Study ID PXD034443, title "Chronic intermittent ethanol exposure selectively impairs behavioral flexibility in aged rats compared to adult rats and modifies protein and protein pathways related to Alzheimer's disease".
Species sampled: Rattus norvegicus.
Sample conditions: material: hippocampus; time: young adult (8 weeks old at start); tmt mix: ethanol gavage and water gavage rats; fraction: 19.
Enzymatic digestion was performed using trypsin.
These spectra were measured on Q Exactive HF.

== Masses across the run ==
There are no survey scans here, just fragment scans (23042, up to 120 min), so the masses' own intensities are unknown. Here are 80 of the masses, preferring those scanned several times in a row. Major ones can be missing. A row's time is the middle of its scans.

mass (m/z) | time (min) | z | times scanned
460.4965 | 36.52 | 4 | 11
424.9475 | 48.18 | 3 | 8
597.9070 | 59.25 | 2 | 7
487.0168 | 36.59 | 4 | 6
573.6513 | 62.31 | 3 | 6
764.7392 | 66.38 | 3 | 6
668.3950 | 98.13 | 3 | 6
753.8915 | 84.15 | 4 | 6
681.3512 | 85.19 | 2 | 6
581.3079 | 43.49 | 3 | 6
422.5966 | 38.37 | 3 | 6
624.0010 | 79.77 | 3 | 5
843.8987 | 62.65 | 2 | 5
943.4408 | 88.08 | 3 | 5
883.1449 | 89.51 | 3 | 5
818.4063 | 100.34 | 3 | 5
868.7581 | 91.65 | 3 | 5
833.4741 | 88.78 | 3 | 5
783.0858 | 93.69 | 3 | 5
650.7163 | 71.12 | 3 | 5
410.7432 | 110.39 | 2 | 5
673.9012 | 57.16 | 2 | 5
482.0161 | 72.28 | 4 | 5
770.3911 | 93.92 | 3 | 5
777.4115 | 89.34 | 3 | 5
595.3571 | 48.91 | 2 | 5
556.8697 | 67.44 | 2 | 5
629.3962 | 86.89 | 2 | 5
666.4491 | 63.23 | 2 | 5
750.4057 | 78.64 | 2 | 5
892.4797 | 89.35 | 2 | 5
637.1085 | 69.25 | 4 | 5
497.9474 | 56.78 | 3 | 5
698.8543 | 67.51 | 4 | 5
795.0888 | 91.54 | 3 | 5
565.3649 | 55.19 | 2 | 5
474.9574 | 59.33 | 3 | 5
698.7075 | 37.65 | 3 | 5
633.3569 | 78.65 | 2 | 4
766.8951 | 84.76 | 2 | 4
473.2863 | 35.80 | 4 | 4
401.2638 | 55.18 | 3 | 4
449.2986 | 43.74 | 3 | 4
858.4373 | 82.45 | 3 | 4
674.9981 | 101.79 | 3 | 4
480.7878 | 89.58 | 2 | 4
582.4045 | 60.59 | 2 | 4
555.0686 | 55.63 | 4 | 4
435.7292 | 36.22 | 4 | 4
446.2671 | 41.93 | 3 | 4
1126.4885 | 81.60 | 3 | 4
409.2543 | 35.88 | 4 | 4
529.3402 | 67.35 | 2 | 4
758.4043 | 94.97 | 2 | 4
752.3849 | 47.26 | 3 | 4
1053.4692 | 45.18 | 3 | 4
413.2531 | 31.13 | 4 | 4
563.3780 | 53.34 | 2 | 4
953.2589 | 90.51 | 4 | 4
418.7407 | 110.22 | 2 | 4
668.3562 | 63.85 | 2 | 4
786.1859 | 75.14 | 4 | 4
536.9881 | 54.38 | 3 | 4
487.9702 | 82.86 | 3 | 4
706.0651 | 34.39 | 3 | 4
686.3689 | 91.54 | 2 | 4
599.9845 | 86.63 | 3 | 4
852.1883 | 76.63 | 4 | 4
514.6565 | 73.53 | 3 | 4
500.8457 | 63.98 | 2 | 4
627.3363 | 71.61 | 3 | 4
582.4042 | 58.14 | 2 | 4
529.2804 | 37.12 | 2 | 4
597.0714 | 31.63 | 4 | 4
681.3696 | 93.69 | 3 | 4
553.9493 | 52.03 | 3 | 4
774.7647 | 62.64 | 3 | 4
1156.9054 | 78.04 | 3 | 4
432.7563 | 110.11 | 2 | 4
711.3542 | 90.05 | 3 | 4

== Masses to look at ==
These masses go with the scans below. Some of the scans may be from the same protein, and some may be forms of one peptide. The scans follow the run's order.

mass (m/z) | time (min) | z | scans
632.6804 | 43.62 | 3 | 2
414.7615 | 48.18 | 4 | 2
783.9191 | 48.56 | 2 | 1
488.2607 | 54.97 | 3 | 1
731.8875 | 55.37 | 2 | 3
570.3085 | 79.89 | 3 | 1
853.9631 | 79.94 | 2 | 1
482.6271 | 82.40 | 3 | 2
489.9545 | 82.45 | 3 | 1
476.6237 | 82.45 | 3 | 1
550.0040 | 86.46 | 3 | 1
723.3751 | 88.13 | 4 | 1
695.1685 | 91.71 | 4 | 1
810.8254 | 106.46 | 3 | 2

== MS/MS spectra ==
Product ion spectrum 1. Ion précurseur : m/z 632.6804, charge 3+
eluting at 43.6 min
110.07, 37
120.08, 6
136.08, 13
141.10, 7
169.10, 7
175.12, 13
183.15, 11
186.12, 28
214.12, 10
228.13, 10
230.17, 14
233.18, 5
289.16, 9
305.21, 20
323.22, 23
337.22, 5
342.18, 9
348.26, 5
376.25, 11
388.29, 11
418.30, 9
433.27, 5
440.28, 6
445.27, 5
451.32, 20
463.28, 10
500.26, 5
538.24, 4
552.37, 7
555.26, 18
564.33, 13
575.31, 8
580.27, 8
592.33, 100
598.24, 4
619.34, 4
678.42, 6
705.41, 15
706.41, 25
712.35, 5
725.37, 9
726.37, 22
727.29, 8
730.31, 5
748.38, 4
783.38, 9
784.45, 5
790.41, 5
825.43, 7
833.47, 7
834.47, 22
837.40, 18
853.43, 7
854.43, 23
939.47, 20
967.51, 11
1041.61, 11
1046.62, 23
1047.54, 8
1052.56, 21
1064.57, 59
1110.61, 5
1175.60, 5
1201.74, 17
Potential peptides:
* [+304.2071]-ASEIQPLQGIHENR (0.99)
Source protein: Major facilitator superfamily domain-containing protein 6 (Mfsd6, A6INV8)
Ions assigned: y1 at 175.12 | y2 at 289.16 | y4 at 555.26 | y6 at 725.37 | y7 at 853.43 | b1 at 376.25 | b2 at 463.28 | b3 at 592.33 | b4 at 705.41 | b5 at 833.47 | y4-NH3 at 538.24 | b2-H2O at 445.27 | a1 at 348.26 | a3 at 564.33 | imm(H) at 110.07 | intact tag at 305.21

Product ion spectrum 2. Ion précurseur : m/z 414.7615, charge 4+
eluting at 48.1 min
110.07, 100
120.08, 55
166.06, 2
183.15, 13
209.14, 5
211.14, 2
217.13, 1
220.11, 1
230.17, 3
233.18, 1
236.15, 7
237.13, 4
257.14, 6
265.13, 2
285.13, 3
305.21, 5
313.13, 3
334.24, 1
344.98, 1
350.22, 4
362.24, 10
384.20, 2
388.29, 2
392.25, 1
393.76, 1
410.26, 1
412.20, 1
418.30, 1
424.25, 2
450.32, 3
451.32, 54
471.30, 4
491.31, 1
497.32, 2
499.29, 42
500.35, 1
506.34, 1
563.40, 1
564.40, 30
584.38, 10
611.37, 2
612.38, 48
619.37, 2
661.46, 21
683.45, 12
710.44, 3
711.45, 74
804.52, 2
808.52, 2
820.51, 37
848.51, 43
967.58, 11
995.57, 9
Potential peptides:
* [+304.2071]-GHLVHFPLK[+304.2071] (0.99)
Source protein: Phospholipase D2 (Pld2, P70498)
Ions assigned: y1 at 451.32 | y2 at 564.40 | y3 at 661.46 | y4 at 808.52 | b1 at 362.24 | b2 at 499.29 | b3 at 612.38 | b4 at 711.45 | b5 at 848.51 | b6 at 995.57 | a1 at 334.24 | a2 at 471.30 | a3 at 584.38 | a4 at 683.45 | a5 at 820.51 | a6 at 967.58 | precursor-H2O++++ at 410.26 | int PL-CO at 183.15 | int VH-CO at 209.14 | int PL at 211.14 | int VH at 237.13 | int HF-CO at 257.14 | int HF at 285.13 | int HLV at 350.22 | int VHF at 384.20 | imm(H) at 110.07 | imm(F) at 120.08 | intact tag at 305.21

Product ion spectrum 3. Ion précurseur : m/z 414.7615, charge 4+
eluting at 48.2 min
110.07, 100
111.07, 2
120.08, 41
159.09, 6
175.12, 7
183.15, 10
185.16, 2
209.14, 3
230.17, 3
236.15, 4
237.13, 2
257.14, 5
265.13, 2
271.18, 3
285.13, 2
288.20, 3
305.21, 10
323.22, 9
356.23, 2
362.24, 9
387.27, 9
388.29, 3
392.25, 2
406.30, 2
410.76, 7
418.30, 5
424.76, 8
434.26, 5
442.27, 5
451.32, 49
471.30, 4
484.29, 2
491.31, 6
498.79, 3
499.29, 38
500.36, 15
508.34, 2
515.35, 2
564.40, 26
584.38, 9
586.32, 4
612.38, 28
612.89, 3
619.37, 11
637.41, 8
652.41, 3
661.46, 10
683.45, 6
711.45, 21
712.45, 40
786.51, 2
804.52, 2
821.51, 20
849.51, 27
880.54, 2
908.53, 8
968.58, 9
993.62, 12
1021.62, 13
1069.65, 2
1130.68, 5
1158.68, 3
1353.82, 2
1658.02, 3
The same precursor as scan 2 and at about the same time. Recurring here: scan 2's b1, b2, b3, b4, y1, y2 and y3.
Potential peptides:
* [+304.2071]-GHLVHFPLK[+304.2071] (0.99)
Source protein: Phospholipase D2 (Pld2, P70498)
Ions assigned: y1 at 451.32 | y2 at 564.40 | y3 at 661.46 | b1 at 362.24 | b2 at 499.29 | b3 at 612.38 | b4 at 711.45 | b4++ at 356.23 | b5++ at 424.76 | a2 at 471.30 | a3 at 584.38 | a4 at 683.45 | int VH-CO at 209.14 | int VH at 237.13 | int HF-CO at 257.14 | int HF at 285.13 | imm(H) at 110.07 | imm(F) at 120.08 | intact tag at 305.21

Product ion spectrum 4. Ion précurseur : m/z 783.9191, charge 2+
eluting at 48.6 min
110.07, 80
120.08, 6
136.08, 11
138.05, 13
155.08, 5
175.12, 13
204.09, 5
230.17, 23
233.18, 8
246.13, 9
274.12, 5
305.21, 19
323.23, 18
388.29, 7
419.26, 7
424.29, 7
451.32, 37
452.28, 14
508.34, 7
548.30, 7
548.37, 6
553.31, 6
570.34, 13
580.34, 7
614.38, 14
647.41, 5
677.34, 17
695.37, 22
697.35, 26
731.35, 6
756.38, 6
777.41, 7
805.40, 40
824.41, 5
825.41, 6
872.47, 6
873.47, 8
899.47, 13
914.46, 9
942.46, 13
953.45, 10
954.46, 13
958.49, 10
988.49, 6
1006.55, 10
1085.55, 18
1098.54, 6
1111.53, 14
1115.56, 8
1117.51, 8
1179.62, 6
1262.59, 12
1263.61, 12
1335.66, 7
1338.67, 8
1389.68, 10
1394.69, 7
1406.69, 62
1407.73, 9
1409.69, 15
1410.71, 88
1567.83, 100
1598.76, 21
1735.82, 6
Potential peptides:
* [+304.2071]-FQDEEYK[+304.2071] (0.99)
Source protein: Synaptic vesicle glycoprotein 2B (Sv2b, Q63564)
Ions assigned: y1 at 451.32 | y2 at 614.38 | y4 at 872.47 | y6 at 1115.56 | b1 at 452.28 | b2 at 580.34 | b3 at 695.37 | b4 at 824.41 | b5 at 953.45 | y6-NH3 at 1098.54 | a1 at 424.29 | imm(F) at 120.08 | imm(Y) at 136.08 | intact tag at 305.21

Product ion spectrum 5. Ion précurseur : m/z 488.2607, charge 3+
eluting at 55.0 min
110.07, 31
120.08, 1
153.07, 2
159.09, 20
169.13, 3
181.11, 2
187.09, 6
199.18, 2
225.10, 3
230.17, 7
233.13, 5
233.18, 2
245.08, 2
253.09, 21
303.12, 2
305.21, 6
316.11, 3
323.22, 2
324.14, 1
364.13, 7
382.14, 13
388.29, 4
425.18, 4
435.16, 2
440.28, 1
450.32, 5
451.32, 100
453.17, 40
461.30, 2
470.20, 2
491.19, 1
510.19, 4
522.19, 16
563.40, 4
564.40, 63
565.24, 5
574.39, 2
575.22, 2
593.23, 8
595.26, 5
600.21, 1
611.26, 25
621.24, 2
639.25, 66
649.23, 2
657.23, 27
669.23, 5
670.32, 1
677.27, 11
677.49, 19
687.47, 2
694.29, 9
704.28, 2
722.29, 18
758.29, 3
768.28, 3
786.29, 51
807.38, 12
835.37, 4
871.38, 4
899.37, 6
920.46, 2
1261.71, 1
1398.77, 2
Potential peptides:
* HDEAWM[+15.9949]ILK[+304.2071] (0.99)
Source protein: Synaptic vesicle glycoprotein 2B (Sv2b, Q63564) (or a close relative)
Ions assigned: y1 at 451.32 | y2 at 564.40 | y3 at 677.49 | b2 at 253.09 | b3 at 382.14 | b4 at 453.17 | b5 at 639.25 | b6 at 786.29 | b7 at 899.37 | y8-CH4SO at 1261.71 | b3-H2O at 364.13 | b4-H2O at 435.16 | b5-H2O at 621.24 | b6-CH4SO at 722.29 | b6-H2O at 768.28 | b7-CH4SO at 835.37 | a4 at 425.18 | a5 at 611.26 | a6 at 758.29 | a7 at 871.38 | int DE at 245.08 | int DEA at 316.11 | imm(H) at 110.07 | imm(W) at 159.09 | intact tag at 305.21

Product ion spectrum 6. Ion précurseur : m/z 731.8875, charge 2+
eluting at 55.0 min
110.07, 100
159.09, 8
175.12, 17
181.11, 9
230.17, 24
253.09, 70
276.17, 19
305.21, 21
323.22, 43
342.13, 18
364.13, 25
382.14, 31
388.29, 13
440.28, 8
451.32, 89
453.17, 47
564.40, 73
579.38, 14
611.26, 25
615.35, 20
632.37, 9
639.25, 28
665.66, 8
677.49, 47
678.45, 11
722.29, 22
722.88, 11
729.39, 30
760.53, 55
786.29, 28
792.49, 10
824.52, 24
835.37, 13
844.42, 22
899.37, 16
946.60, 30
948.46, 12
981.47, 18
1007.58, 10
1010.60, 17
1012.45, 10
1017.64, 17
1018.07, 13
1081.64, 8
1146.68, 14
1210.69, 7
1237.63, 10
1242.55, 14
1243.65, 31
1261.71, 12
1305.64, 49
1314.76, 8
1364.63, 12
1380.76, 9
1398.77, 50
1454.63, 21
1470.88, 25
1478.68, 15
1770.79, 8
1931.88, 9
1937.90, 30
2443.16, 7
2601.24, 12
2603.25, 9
Same neutral mass as scan 5, in a different charge state and at about the same time. Shared peaks include scan 5's b3, b4, b5, b6, b7, y1, y2 and y3.
Potential peptides:
* HDEAWM[+15.9949]ILK[+304.2071] (0.99)
Source protein: Synaptic vesicle glycoprotein 2B (Sv2b, Q63564) (or a close relative)
Ions assigned: y1 at 451.32 | y2 at 564.40 | y3 at 677.49 | y4 at 824.52 | y5 at 1010.60 | y6 at 1081.64 | y7 at 1210.69 | b2 at 253.09 | b3 at 382.14 | b4 at 453.17 | b5 at 639.25 | b6 at 786.29 | b7 at 899.37 | b8 at 1012.45 | y4-CH4SO at 760.53 | y5-CH4SO at 946.60 | y6-CH4SO at 1017.64 | y7-CH4SO at 1146.68 | y8-CH4SO at 1261.71 | b3-H2O at 364.13 | b6-CH4SO at 722.29 | b7-CH4SO at 835.37 | b8-CH4SO at 948.46 | a5 at 611.26 | precursor-H2O++ at 722.88 | imm(H) at 110.07 | imm(W) at 159.09 | intact tag at 305.21

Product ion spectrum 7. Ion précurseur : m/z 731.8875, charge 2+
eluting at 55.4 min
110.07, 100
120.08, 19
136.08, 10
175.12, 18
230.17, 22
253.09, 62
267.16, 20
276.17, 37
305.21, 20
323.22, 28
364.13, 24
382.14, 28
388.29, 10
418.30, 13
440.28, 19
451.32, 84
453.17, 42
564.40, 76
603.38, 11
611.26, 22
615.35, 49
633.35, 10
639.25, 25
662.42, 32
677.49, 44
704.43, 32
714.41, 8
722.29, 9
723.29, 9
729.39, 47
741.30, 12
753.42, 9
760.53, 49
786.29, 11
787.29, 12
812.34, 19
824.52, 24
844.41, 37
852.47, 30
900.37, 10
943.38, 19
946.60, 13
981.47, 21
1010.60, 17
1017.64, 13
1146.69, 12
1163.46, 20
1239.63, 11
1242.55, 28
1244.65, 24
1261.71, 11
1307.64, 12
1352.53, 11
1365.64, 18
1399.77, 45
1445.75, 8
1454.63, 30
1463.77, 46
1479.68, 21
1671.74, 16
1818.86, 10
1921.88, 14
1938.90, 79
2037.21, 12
The same precursor as scan 6 and at about the same time. The peaks in common include that scan's b4, b5, b6, y1, y2, y3, y4 and y5.
Potential peptides:
* HDEAWM[+15.9949]ILK[+304.2071] (0.99)
Source protein: Synaptic vesicle glycoprotein 2B (Sv2b, Q63564) (or a close relative)
Ions assigned: y1 at 451.32 | y2 at 564.40 | y3 at 677.49 | y4 at 824.52 | y5 at 1010.60 | b2 at 253.09 | b3 at 382.14 | b4 at 453.17 | b5 at 639.25 | b6 at 786.29 | y4-CH4SO at 760.53 | y5-CH4SO at 946.60 | y6-CH4SO at 1017.64 | y7-CH4SO at 1146.69 | y8-CH4SO at 1261.71 | b3-H2O at 364.13 | b6-CH4SO at 722.29 | a5 at 611.26 | imm(H) at 110.07 | intact tag at 305.21

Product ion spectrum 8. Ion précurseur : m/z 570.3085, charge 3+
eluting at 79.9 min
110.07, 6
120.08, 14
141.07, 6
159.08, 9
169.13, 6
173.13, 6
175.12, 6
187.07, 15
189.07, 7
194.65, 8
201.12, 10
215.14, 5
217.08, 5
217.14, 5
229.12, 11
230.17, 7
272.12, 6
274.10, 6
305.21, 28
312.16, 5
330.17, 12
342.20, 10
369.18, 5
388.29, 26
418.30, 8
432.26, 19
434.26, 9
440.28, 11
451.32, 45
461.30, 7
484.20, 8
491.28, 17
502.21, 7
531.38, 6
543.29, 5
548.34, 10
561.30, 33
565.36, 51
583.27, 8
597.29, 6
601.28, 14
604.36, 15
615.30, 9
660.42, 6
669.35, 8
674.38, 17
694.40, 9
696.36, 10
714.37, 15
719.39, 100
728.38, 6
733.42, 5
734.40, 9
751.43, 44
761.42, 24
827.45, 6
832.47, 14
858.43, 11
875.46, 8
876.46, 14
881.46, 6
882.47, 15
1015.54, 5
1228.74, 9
Potential peptides:
* [+304.2071]-EGLDIN[+0.9840]SLESLGR selected as M+1 (0.55)
* [+304.2071]-EGLDINSLESLGR selected as M+2 (0.30)
Source protein: Calsyntenin-2 (Clstn2, Q8VDA1)
Ions assigned, taking the likeliest candidate: y1 at 175.12 | y4 at 432.26 | y5 at 561.30 | y6 at 674.38 | y7 at 761.42 | b1 at 434.26 | b2 at 491.28 | b3 at 604.36 | b4 at 719.39 | b5 at 832.47 | y5-H2O at 543.29 | y8-H2O at 858.43 | int SLE-H2O at 312.16 | int SLE at 330.17 | int LDI at 342.20 | intact tag at 305.21

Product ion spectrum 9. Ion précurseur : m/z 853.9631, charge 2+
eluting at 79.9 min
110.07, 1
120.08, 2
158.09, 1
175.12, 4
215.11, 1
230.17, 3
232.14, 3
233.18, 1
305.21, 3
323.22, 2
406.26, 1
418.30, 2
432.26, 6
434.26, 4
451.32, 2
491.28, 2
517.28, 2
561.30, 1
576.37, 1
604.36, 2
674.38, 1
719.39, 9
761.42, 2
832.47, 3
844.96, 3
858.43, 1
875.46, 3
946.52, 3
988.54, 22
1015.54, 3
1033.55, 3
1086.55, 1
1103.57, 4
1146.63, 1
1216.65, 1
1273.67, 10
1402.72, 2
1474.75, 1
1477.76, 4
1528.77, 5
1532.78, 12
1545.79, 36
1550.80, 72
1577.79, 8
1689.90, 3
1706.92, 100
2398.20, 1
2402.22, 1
Potential peptides:
* [+304.2071]-EGLDINSLESLGR (0.99)
Source protein: Calsyntenin-2 (Clstn2, Q8VDA1)
Ions assigned: y1 at 175.12 | y2 at 232.14 | y4 at 432.26 | y5 at 561.30 | y6 at 674.38 | y7 at 761.42 | y8 at 875.46 | y9 at 988.54 | y10 at 1103.57 | y11 at 1216.65 | y12 at 1273.67 | b1 at 434.26 | b2 at 491.28 | b3 at 604.36 | b4 at 719.39 | b5 at 832.47 | b6 at 946.52 | b7 at 1033.55 | b8 at 1146.63 | y1-NH3 at 158.09 | y2-NH3 at 215.11 | y8-NH3 at 858.43 | y10-NH3 at 1086.55 | b7-H2O at 1015.54 | a1 at 406.26 | a3 at 576.37 | precursor-H2O++ at 844.96 | precursor at 1706.92 | intact tag at 305.21

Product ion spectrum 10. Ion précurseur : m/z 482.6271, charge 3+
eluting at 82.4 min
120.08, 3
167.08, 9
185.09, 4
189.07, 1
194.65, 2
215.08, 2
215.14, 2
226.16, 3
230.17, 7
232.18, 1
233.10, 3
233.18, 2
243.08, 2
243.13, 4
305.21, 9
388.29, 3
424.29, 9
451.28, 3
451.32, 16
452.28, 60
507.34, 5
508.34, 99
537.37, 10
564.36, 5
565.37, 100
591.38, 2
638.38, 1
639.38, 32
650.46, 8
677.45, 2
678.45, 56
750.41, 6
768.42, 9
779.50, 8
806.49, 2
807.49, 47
Potential peptides:
* [+304.2071]-FLLEMGK[+304.2071] (0.99)
Source protein: Synaptic vesicle glycoprotein 2B (Sv2b, Q63564)
Ions assigned: y1 at 451.32 | y1++ at 226.16 | y2 at 508.34 | y3 at 639.38 | y4 at 768.42 | b1 at 452.28 | b2 at 565.37 | b3 at 678.45 | b4 at 807.49 | y4-H2O at 750.41 | a1 at 424.29 | a2 at 537.37 | a3 at 650.46 | a4 at 779.50 | int MG at 189.07 | int LE-CO at 215.14 | int LE at 243.13 | imm(F) at 120.08 | intact tag at 305.21

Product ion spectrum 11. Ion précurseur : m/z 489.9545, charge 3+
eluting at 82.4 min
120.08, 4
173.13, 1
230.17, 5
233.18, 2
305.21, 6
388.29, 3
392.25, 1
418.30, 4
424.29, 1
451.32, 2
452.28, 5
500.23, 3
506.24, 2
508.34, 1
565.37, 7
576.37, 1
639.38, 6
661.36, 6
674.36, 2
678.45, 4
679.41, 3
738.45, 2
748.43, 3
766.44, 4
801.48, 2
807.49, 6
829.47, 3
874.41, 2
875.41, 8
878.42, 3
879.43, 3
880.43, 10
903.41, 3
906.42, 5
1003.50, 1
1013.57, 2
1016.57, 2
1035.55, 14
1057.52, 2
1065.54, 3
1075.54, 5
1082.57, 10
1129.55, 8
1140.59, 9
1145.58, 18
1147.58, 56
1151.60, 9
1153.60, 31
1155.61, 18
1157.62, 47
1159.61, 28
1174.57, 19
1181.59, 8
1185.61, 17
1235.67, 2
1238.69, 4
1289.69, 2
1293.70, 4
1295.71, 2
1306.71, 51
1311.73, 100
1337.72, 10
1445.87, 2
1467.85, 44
Potential peptides:
* [+304.2071]-FLLEMGK[+304.2071] with a sodium ion in place of a proton (+21.982 Da); the site is not settled (0.40)
Source protein: Synaptic vesicle glycoprotein 2B (Sv2b, Q63564), if the peptide is right
Ions assigned: y1 at 451.32 | y2 at 508.34 | y3 at 639.38 | y6 at 1016.57 | b1 at 452.28 | b2 at 565.37 | b3 at 678.45 | b4 at 829.47 | a1 at 424.29 | a4 at 801.48 | precursor at 1467.85 | imm(F) at 120.08 | intact tag at 305.21

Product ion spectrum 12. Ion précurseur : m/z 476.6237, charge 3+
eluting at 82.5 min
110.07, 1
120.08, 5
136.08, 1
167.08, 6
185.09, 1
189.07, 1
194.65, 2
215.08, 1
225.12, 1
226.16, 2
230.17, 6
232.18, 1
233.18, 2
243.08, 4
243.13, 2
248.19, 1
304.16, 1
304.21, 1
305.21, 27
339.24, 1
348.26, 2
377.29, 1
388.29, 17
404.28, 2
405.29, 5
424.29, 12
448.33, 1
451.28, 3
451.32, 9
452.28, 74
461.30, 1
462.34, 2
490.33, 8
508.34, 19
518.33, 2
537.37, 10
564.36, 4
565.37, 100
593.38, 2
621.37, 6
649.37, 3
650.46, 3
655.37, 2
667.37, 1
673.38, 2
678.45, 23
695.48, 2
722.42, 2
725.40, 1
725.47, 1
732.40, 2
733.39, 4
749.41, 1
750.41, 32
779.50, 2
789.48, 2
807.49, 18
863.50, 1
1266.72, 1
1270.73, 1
Potential peptides: unidentified

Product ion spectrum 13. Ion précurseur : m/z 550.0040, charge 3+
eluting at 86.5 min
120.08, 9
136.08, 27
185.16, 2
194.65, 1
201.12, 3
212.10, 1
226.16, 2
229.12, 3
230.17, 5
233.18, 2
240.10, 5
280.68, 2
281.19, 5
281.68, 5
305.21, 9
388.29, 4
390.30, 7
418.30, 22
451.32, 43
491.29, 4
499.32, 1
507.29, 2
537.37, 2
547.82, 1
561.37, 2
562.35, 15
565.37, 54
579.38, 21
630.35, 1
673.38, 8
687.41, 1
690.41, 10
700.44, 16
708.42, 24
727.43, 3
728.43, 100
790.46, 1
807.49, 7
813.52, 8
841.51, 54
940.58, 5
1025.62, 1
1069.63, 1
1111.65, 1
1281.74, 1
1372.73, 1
Potential peptides:
* [+304.2071]-IFYLVEQK[+304.2071] (0.99)
Source protein: histidine--tRNA ligase (Hars2, F1M9C9)
Ions assigned: y1 at 451.32 | y1++ at 226.16 | y2 at 579.38 | y3 at 708.42 | y4 at 807.49 | b1 at 418.30 | b2 at 565.37 | b3 at 728.43 | b4 at 841.51 | b5 at 940.58 | b6 at 1069.63 | y2-H2O at 561.37 | y2-NH3 at 562.35 | y2-NH3++ at 281.68 | y3-H2O at 690.41 | y4-NH3 at 790.46 | a1 at 390.30 | a2 at 537.37 | a3 at 700.44 | a4 at 813.52 | int VE-CO at 201.12 | int VE at 229.12 | imm(F) at 120.08 | imm(Y) at 136.08 | intact tag at 305.21

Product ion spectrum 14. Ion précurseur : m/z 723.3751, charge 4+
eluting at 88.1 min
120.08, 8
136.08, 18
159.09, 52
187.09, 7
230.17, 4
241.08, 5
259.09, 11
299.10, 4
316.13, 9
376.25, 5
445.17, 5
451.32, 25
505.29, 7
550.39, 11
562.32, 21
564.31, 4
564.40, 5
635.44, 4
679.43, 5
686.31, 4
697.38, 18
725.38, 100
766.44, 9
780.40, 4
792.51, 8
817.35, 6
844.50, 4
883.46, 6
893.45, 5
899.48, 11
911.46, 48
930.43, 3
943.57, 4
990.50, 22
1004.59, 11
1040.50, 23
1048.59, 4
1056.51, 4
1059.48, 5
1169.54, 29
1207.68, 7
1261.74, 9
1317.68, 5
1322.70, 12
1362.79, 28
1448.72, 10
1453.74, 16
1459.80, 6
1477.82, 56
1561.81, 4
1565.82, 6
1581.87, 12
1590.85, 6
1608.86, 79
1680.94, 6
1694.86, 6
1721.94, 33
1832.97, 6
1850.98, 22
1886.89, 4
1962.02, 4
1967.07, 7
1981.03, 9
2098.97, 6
Potential peptides:
* [+304.2071]-AEGYWEELMDTTRPDIEVK[+304.2071] (0.99)
Source protein: F-box protein 44 (Fbxo44, D4A6R1)
Ions assigned: y1 at 451.32 | y2 at 550.39 | y3 at 679.43 | y4 at 792.51 | y6 at 1004.59 | y8 at 1261.74 | y9 at 1362.79 | y10 at 1477.82 | y11 at 1608.86 | y12 at 1721.94 | y13 at 1850.98 | b1 at 376.25 | b2 at 505.29 | b3 at 562.32 | b4 at 725.38 | b5 at 911.46 | b6 at 1040.50 | b7 at 1169.54 | b13 at 1886.89 | b15 at 2098.97 | y10-H2O at 1459.80 | y11-H2O at 1590.85 | y13-H2O at 1832.97 | y14-H2O at 1962.02 | b5-H2O at 893.45 | a4 at 697.38 | a5 at 883.46 | int EE-H2O at 241.08 | int EE at 259.09 | int WE at 316.13 | int WEE at 445.17 | imm(Y) at 136.08 | imm(W) at 159.09
Looks chimeric with: [+304.2071]-VVGFHVLGPNAGEVTQGFAAALK[+304.2071] [z=4] - y2 at 564.40 | y3 at 635.44 | b5 at 844.50 | b6 at 943.57 | b13 at 1581.87 | b14 at 1680.94 | b17 at 1967.07

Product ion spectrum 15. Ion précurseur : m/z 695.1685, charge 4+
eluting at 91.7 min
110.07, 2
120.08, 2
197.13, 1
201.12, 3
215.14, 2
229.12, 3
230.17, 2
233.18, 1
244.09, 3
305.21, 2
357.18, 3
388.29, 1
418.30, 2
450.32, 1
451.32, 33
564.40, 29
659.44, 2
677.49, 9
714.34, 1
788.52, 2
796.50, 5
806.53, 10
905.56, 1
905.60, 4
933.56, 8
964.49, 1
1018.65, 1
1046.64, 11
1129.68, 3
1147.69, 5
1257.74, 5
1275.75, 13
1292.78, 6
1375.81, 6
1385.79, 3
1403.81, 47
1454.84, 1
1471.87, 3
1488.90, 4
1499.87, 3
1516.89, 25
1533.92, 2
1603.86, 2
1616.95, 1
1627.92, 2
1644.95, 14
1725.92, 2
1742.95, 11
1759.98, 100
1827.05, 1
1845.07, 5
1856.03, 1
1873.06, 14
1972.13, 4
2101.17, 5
Potential peptides:
* [+304.2071]-LLQHHITQQLQDIVEILK[+304.2071] (0.99)
Source protein: Protein phosphatase 1H (Ppm1h, Q5M821)
Ions assigned: y1 at 451.32 | y2 at 564.40 | y3 at 677.49 | y4 at 806.53 | y5 at 905.60 | b1 at 418.30 | b3 at 659.44 | b4 at 796.50 | b5 at 933.56 | b6 at 1046.64 | b7 at 1147.69 | b8 at 1275.75 | b9 at 1403.81 | b10 at 1516.89 | b11 at 1644.95 | b12 at 1759.98 | b13 at 1873.06 | b14 at 1972.13 | b15 at 2101.17 | y4-H2O at 788.52 | b7-H2O at 1129.68 | b8-H2O at 1257.74 | b9-H2O at 1385.79 | b10-NH3 at 1499.87 | b11-NH3 at 1627.92 | b12-NH3 at 1742.95 | b13-NH3 at 1856.03 | a5 at 905.56 | a6 at 1018.65 | a9 at 1375.81 | a10 at 1488.90 | a11 at 1616.95 | a13 at 1845.07 | int IT-H2O at 197.13 | int DI-CO at 201.12 | int IT at 215.14 | int DI at 229.12 | int QD at 244.09 | int LQD at 357.18 | imm(H) at 110.07 | intact tag at 305.21

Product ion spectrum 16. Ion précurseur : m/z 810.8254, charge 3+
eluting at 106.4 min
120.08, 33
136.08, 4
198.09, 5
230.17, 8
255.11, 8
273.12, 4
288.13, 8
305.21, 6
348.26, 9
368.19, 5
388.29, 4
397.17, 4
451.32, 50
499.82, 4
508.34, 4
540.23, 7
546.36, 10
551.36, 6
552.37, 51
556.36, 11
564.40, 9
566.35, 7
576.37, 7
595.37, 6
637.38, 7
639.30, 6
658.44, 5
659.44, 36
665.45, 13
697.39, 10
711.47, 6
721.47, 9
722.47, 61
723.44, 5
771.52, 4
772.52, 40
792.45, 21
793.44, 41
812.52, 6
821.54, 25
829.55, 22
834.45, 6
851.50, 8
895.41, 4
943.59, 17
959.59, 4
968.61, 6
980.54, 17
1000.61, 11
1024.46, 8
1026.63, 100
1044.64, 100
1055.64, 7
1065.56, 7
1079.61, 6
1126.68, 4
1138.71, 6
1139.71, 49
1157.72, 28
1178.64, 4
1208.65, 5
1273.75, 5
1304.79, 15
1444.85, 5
Potential peptides:
* [+304.2071]-LGAILGNTIFASFVGITK[+304.2071] (0.99)
Source protein: Synaptic vesicle glycoprotein 2B (Sv2b, Q63564)
Ions assigned: y1 at 451.32 | y2 at 552.37 | y3 at 665.45 | y4 at 722.47 | y5 at 821.54 | y6 at 968.61 | y7 at 1055.64 | y8 at 1126.68 | y9 at 1273.75 | b3 at 546.36 | b4 at 659.44 | b5 at 772.52 | b6 at 829.55 | b7 at 943.59 | b8 at 1044.64 | b9 at 1157.72 | b10 at 1304.79 | y12-H2O++ at 792.45 | b8-H2O at 1026.63 | b9-H2O at 1139.71 | b12-H2O at 1444.85 | int GNT-H2O at 255.11 | int GNT at 273.12 | imm(F) at 120.08 | intact tag at 305.21

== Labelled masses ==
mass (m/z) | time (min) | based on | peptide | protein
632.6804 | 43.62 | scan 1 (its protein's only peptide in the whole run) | [+304.2071]-ASEIQPLQGIHENR | Mfsd6 (rests on one peptide)
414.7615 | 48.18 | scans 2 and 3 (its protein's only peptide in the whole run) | [+304.2071]-GHLVHFPLK[+304.2071] | Pld2 (rests on one peptide)
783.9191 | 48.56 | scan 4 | [+304.2071]-FQDEEYK[+304.2071] | Sv2b
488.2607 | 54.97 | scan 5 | HDEAWM[+15.9949]ILK[+304.2071] | Sv2b (or a close relative)
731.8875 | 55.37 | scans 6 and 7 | HDEAWM[+15.9949]ILK[+304.2071] | Sv2b (or a close relative)
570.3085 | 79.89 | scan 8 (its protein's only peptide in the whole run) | [+304.2071]-EGLDIN[+0.9840]SLESLGR selected as M+1 (uncertain) | Clstn2 (rests on one peptide)
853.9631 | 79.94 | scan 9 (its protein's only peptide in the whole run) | [+304.2071]-EGLDINSLESLGR | Clstn2 (rests on one peptide)
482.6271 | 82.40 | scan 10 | [+304.2071]-FLLEMGK[+304.2071] | Sv2b
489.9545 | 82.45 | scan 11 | [+304.2071]-FLLEMGK[+304.2071] with a sodium ion in place of a proton (+21.982 Da) (unlocalised) (only a guess) | Sv2b, if the peptide is right
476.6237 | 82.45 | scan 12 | not assigned | -
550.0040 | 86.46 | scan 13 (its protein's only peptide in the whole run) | [+304.2071]-IFYLVEQK[+304.2071] | Hars2 (rests on one peptide)
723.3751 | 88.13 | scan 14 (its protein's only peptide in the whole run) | [+304.2071]-AEGYWEELMDTTRPDIEVK[+304.2071] | Fbxo44 (rests on one peptide)
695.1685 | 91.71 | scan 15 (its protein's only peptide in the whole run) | [+304.2071]-LLQHHITQQLQDIVEILK[+304.2071] | Ppm1h (rests on one peptide)
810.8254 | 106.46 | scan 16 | [+304.2071]-LGAILGNTIFASFVGITK[+304.2071] | Sv2b

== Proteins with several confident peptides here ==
- Scans 4, 5, 6, 7, 10 and 16: 4 peptides of Synaptic vesicle glycoprotein 2B (Sv2b, Q63564). These scans cover residues 303-318, 418-424 and 636-653 of its 683 residues. 1 of the peptides could also come from a close relative. Scan 11 may belong here too.